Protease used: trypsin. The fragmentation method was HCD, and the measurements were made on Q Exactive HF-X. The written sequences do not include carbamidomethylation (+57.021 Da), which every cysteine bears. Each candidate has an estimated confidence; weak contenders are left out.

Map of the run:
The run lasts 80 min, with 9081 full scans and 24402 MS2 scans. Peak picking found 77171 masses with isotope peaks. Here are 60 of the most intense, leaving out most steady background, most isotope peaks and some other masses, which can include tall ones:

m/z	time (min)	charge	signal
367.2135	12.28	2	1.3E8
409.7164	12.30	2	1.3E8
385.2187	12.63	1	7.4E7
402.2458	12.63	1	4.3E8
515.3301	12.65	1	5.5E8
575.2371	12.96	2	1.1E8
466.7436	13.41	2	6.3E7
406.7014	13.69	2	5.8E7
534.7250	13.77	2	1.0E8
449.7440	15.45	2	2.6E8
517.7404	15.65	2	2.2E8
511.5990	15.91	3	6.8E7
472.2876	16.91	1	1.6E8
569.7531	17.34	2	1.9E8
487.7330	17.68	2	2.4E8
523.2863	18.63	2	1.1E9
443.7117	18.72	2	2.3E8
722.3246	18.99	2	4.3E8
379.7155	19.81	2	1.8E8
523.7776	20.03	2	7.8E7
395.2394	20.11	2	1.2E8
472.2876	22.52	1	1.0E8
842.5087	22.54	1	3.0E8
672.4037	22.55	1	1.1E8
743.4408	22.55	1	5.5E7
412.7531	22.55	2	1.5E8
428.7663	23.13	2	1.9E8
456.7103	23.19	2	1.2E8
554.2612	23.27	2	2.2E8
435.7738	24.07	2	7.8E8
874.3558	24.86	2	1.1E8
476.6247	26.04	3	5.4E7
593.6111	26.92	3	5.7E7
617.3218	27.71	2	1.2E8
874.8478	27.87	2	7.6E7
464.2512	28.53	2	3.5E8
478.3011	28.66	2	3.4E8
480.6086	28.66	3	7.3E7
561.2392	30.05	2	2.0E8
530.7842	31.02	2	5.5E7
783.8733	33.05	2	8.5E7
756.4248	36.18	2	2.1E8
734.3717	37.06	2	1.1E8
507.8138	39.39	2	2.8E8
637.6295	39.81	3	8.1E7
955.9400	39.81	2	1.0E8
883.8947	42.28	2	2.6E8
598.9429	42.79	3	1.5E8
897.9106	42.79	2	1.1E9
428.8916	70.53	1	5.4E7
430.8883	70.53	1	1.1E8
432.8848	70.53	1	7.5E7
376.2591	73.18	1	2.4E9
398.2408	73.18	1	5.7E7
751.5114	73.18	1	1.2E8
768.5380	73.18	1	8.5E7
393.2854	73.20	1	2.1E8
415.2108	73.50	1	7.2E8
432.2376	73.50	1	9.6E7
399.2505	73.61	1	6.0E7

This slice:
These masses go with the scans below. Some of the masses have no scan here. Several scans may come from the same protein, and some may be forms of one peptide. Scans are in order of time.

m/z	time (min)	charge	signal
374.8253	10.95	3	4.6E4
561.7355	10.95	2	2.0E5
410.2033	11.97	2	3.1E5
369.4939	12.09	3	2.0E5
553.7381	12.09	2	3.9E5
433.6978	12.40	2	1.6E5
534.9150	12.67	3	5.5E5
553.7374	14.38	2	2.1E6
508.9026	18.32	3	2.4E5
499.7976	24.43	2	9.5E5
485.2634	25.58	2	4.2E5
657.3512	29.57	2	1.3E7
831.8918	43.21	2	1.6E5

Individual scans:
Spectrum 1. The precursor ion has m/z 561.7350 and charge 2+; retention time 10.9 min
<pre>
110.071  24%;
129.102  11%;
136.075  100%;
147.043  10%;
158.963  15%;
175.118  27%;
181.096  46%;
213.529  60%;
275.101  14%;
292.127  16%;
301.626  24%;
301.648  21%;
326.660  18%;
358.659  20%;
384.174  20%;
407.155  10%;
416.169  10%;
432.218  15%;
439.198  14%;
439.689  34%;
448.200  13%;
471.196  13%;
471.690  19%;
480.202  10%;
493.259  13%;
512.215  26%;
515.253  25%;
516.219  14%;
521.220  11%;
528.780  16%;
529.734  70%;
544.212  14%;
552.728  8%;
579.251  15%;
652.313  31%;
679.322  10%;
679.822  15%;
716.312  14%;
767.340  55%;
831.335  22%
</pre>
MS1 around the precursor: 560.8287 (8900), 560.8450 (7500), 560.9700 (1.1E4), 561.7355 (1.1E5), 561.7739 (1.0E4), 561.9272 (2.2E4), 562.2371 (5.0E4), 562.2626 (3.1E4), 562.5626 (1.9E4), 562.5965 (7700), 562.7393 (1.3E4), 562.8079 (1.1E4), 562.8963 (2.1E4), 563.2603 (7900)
Ions assigned:
- y1, 175.118
- y3, 432.218
- y4, 579.251
- y5, 716.312
- y5²⁺, 358.659
- y6, 831.335
- y6²⁺, 416.169
- y7²⁺, 480.202
- b2, 292.127
- b3, 407.155
- b4, 544.212
- y4-CH4SO, 515.253
- y5-CH4SO, 652.313
- y5-CH4SO²⁺, 326.660
- y6-CH4SO, 767.340
- y6-CH4SO²⁺, 384.174
- y7-CH4SO²⁺, 448.200
- y7-H2O²⁺, 471.196
- y7-NH3²⁺, 471.690
- b2-NH3, 275.101
- a4, 516.219
- prec-CH4SO²⁺, 529.734
- prec-H2O²⁺, 552.728
- immonium H, 110.071
- immonium Y, 136.075
Sequence: YQDHM[Oxidation]QER
Reliability: very high, 99%

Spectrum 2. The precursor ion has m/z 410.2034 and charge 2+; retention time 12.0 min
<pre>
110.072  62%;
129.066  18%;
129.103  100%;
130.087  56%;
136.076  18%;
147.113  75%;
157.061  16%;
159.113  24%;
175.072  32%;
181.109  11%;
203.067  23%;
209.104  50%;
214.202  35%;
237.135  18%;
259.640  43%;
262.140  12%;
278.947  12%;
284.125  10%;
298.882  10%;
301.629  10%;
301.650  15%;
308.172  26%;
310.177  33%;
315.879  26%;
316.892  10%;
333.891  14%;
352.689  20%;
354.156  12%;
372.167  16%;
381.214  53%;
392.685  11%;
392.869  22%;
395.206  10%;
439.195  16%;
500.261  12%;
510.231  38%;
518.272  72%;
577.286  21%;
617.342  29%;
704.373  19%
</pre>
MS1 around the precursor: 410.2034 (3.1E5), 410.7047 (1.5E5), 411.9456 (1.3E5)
Ions assigned:
- y1, 147.113
- y2, 310.177
- y3, 381.214
- y4, 518.272
- y4²⁺, 259.640
- y5, 617.342
- y6, 704.373
- y6²⁺, 352.689
- b2, 203.067
- b4, 439.195
- b5, 510.231
- y1-H2O, 129.103
- y1-NH3, 130.087
- y4-H2O, 500.261
- b3-H2O, 284.125
- a2, 175.072
- HA-CO internal, 181.109
- HA internal, 209.104
- VH internal, 237.135
- VHA internal, 308.172
- HAY internal, 372.167
- SVHA internal, 395.206
- immonium H, 110.072
- immonium Y, 136.076
Sequence: N[Deamidated]SVHAYK
Reliability: very high, 99%

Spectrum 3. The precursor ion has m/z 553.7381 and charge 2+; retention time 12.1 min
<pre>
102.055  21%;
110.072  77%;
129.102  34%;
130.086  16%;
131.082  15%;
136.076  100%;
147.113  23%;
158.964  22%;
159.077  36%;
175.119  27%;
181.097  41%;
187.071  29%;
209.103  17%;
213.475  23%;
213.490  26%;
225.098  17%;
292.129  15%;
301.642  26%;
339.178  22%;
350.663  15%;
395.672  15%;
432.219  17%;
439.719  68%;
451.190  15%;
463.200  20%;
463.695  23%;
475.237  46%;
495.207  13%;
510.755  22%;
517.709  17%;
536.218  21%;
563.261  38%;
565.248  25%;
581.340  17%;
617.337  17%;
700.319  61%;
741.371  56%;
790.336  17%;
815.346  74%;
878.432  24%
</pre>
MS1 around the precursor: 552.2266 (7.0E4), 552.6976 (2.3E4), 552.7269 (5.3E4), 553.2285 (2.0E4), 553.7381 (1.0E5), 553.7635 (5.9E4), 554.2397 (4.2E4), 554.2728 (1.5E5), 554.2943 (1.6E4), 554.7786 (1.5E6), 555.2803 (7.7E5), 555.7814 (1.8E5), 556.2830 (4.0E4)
Against scan 1, the neutral mass is about 15.99 Da lighter. Recurring here: scan 1's b2, y1 and y3. Moved by the same mass, divided by the ion's charge: that scan's y4 to 563.261, y5 to 700.319, y5²⁺ to 350.663, y6 to 815.346.
Ions assigned:
- y1, 175.119
- y3, 432.219
- y4, 563.261
- y5, 700.319
- y5²⁺, 350.663
- y6, 815.346
- b2, 292.129
- y7-H2O²⁺, 463.200
- y7-NH3²⁺, 463.695
- immonium E, 102.055
- immonium H, 110.072
- immonium Y, 136.076
Sequence: YQDHMQER
Reliability: very high, 98%

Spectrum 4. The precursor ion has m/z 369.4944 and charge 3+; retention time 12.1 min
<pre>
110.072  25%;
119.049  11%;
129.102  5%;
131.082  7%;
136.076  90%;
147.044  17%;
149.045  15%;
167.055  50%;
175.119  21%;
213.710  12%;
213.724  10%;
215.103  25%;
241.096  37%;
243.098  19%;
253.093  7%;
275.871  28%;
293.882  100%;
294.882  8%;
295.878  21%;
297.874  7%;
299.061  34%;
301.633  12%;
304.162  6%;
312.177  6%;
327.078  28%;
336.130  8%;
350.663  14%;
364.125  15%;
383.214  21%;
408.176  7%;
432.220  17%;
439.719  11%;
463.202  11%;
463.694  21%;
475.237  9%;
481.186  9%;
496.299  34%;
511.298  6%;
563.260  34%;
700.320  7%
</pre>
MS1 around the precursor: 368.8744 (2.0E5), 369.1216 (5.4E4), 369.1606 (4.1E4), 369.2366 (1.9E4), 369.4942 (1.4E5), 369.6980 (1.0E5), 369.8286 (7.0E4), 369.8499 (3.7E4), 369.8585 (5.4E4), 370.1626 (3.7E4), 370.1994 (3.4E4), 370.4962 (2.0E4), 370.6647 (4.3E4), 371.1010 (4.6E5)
Same neutral mass as scan 3, at another charge and at about the same time. Shared peaks include scan 3's y1, y3, y4, y5 and y5²⁺.
Ions assigned:
- y1, 175.119
- y2, 304.162
- y3, 432.220
- y4, 563.260
- y5, 700.320
- y5²⁺, 350.663
- y6²⁺, 408.176
- y7-H2O²⁺, 463.202
- y7-NH3²⁺, 463.694
- immonium H, 110.072
- immonium Y, 136.076
Sequence: YQDHMQER
Reliability: very high, 99%

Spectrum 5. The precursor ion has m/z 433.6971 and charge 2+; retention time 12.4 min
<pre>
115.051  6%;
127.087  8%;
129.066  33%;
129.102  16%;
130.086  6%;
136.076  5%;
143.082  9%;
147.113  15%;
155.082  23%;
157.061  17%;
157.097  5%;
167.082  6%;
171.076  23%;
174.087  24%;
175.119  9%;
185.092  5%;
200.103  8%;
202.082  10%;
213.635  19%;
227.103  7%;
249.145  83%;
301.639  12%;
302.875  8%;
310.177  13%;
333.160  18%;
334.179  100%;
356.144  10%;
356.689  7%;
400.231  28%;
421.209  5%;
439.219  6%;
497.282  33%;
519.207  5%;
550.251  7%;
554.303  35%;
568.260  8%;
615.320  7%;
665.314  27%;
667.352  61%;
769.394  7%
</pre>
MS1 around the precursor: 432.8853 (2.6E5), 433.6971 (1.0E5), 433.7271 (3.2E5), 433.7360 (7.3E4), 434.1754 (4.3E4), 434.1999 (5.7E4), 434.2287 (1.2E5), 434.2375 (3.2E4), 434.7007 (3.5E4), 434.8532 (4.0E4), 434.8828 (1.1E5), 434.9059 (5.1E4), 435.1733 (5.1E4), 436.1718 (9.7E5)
Ions assigned:
- y1, 147.113
- y2, 310.177
- y3, 439.219
- y4, 568.260
- y5, 665.314
- y5²⁺, 333.160
- b2, 202.082
- y1-H2O, 129.102
- y1-NH3, 130.086
- y3-H2O, 421.209
- y4-H2O, 550.251
- a2, 174.087
- immonium Y, 136.076
Sequence: NSPEEYK
Reliability: very high, 99%

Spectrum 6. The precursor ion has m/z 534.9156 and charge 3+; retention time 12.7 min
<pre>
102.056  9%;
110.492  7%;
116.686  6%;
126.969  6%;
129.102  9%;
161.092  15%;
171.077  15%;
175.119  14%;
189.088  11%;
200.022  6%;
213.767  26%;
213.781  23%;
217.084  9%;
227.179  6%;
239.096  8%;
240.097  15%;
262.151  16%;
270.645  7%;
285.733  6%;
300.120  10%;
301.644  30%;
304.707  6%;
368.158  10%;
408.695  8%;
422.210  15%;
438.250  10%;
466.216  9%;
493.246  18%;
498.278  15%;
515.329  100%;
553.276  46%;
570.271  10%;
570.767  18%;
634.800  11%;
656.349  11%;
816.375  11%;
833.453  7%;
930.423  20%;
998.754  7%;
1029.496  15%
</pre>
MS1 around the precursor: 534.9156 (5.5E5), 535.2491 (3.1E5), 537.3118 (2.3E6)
Ions assigned:
- y1, 175.119
- y2, 262.151
- y4, 498.278
- y6, 656.349
- y7, 816.375
- y7²⁺, 408.695
- y8, 930.423
- y9, 1029.496
- b2, 189.088
- y10-H2O²⁺, 570.271
- y10-NH3²⁺, 570.767
- y11-NH3²⁺, 634.800
- b2-H2O, 171.077
- b3-H2O, 300.120
- a2, 161.092
- immonium E, 102.056
Sequence: TSEQQVNCGTHVSR
Reliability: very high, 99%

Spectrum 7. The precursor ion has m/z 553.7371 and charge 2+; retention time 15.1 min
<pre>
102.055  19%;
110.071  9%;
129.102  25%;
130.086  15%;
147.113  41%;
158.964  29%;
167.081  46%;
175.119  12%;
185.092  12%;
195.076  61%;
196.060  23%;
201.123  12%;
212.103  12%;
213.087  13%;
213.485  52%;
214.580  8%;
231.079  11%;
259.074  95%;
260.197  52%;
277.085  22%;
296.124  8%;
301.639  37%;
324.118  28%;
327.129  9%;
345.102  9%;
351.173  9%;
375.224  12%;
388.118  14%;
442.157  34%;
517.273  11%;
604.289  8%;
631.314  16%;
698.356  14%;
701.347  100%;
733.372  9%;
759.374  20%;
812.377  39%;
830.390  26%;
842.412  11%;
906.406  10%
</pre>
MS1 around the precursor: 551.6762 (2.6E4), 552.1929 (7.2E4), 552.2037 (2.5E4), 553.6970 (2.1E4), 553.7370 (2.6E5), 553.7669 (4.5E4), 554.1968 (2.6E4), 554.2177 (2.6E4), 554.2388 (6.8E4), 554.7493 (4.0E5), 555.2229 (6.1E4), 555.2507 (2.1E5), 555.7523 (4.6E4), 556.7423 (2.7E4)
Ions assigned:
- y1, 147.113
- y2, 260.197
- y3, 375.224
- y5, 604.289
- y6, 701.347
- y6²⁺, 351.173
- y7, 830.390
- b2, 277.085
- y1-H2O, 129.102
- y1-NH3, 130.086
- y7-H2O, 812.377
- b2-CH4SO, 213.087
- b2-H2O, 259.074
- b3-H2O, 388.118
- a1, 102.055
- PN internal, 212.103
- PND internal, 327.129
- NDD internal, 345.102
- PNDD internal, 442.157
Sequence: EM[Oxidation]EPNDDIK
Reliability: very high, 99%

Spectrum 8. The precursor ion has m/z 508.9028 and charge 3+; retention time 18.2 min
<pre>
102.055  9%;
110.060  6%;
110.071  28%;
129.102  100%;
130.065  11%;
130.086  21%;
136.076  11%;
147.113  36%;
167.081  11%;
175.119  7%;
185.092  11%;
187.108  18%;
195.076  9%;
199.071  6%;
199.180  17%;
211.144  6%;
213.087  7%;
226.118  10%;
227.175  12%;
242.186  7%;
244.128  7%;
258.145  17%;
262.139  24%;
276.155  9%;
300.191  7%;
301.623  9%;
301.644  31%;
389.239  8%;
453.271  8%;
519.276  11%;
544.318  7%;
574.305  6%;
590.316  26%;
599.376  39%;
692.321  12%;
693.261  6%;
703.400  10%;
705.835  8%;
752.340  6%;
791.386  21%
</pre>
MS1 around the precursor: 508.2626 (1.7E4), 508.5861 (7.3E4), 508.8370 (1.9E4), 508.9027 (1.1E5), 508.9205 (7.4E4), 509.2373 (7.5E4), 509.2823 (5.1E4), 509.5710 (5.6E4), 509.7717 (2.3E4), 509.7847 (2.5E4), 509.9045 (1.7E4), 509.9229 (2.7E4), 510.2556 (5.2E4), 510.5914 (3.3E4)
Ions assigned:
- y1, 147.113
- y2, 262.139
- y5, 519.276
- y6, 590.316
- y7, 703.400
- b2, 213.087
- y1-H2O, 129.102
- y1-NH3, 130.086
- y2-H2O, 244.128
- b2-H2O, 195.076
- a2, 185.092
- SGI internal, 258.145
- immonium E, 102.055
- immonium H, 110.071
Sequence: [Delta:H(2)C(2)]-EGDDQNHIASGIDK
Reliability: very low, 35%

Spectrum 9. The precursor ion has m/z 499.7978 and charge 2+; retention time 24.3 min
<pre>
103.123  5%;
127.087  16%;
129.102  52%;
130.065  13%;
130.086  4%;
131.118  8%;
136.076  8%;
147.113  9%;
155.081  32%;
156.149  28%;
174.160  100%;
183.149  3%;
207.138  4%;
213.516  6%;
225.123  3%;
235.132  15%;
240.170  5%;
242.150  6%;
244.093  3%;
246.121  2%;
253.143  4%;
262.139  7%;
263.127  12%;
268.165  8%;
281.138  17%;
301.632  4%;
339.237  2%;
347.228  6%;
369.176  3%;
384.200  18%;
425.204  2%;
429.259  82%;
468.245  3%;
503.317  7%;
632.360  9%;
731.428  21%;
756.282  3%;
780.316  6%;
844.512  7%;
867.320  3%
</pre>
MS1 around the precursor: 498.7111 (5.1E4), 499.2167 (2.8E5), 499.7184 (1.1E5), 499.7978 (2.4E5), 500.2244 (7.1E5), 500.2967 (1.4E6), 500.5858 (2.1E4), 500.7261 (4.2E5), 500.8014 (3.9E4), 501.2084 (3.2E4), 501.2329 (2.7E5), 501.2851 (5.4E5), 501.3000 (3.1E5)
Ions assigned:
- y1, 147.113
- y3, 347.228
- y5, 503.317
- y6, 632.360
- y7, 731.428
- y8, 844.512
- b2, 155.081
- b3, 268.165
- y1-H2O, 129.102
- y1-NH3, 130.086
- a2, 127.087
- a3, 240.170
Sequence: GPIVEGVTVK
Reliability: very high, 99%

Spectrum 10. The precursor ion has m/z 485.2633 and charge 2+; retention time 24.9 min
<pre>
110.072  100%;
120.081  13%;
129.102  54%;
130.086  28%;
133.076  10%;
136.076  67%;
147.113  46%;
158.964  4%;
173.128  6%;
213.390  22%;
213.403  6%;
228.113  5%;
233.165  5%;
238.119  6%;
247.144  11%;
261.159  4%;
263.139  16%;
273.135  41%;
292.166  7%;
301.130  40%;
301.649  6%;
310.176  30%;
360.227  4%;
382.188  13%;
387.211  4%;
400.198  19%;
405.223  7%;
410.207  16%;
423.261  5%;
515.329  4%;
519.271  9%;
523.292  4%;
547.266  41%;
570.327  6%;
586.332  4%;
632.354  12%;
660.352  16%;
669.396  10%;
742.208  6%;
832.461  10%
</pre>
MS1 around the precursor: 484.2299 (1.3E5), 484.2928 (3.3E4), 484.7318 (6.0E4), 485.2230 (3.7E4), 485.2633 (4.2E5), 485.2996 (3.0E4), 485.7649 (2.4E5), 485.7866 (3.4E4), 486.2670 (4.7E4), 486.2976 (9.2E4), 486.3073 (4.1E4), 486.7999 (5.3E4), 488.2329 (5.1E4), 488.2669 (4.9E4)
Ions assigned:
- y1, 147.113
- y2, 310.176
- y3, 423.261
- y4, 570.327
- y5, 669.396
- y6, 832.461
- b2, 301.130
- b3, 400.198
- b4, 547.266
- b5, 660.352
- y1-H2O, 129.102
- y1-NH3, 130.086
- y2-H2O, 292.166
- b3-H2O, 382.188
- a2, 273.135
- a4, 519.271
- a5, 632.354
- FI-CO internal, 233.165
- VF internal, 247.144
- FI internal, 261.159
- YV internal, 263.139
- VFI internal, 360.227
- YVF internal, 410.207
- YVFI internal, 523.292
- immonium H, 110.072
- immonium F, 120.081
- immonium Y, 136.076
Sequence: HYVFIYK
Reliability: very high, 99%

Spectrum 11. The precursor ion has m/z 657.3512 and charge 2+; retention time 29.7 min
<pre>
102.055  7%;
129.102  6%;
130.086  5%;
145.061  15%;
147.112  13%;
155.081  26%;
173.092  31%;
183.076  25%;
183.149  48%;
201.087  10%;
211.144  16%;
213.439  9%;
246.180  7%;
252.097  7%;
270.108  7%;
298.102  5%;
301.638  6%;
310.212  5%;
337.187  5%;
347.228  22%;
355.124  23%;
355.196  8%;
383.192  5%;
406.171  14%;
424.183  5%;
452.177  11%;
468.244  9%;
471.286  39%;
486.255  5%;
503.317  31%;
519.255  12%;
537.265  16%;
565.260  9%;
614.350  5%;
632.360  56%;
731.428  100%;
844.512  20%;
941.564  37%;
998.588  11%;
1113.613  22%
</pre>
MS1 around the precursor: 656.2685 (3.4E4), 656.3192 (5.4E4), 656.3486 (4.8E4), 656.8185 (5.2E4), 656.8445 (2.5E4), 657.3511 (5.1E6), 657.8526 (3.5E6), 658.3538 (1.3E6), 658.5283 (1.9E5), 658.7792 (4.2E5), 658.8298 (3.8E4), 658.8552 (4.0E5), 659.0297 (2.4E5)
Against scan 9, this peptide measures about 315.11 Da heavier. The peaks in common include that scan's y1, y3, y5, y6, y7 and y8.
Ions assigned:
- y1, 147.112
- y2, 246.180
- y3, 347.228
- y5, 503.317
- y6, 632.360
- y7, 731.428
- y8, 844.512
- y9, 941.564
- y9²⁺, 471.286
- y10, 998.588
- y11, 1113.613
- b2, 201.087
- y1-H2O, 129.102
- y1-NH3, 130.086
- y6-H2O, 614.350
- b2-H2O, 183.076
- b3-H2O, 298.102
- b4-H2O, 355.124
- b5-H2O, 452.177
- b6-H2O, 565.260
- a1, 102.055
- a2, 173.092
- GP internal, 155.081
- PI-CO internal, 183.149
- PI internal, 211.144
- N[Deamidated]GP internal, 270.108
- PIV internal, 310.212
- N[Deamidated]GPI internal, 383.192
Sequence: EAN[Deamidated]GPIVEGVTVK
Reliability: very high, 99%

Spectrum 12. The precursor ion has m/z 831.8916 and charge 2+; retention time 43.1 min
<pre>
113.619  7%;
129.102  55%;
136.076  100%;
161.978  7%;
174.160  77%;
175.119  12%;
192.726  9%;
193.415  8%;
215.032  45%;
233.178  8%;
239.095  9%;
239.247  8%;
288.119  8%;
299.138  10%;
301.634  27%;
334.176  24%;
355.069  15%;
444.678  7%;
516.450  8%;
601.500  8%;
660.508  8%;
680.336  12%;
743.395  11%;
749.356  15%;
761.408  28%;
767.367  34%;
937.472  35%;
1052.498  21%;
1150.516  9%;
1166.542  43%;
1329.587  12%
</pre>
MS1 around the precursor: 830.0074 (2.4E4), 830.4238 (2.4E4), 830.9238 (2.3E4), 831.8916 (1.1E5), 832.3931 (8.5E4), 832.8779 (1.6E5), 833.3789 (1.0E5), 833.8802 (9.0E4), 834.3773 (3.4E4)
Ions assigned:
- y1, 175.119
- y5, 680.336
- y6, 767.367
- y8, 937.472
- y9, 1052.498
- y10, 1166.542
- b3, 334.176
- y6-H2O, 749.356
- immonium Y, 136.076
Sequence: LGYYNDGLSYLNDR
Reliability: very high, 99%

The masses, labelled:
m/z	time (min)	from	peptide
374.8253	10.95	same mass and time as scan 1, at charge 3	YQDHM[Oxidation]QER
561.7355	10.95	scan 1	YQDHM[Oxidation]QER
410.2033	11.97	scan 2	N[Deamidated]SVHAYK
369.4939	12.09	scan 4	YQDHMQER
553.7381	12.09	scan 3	YQDHMQER
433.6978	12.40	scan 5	NSPEEYK
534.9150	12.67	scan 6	TSEQQVNCGTHVSR
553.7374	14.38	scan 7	EM[Oxidation]EPNDDIK
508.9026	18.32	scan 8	[Delta:H(2)C(2)]-EGDDQNHIASGIDK (only a guess)
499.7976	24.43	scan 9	GPIVEGVTVK
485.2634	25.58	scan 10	HYVFIYK
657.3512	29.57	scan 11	EAN[Deamidated]GPIVEGVTVK
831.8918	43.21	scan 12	LGYYNDGLSYLNDR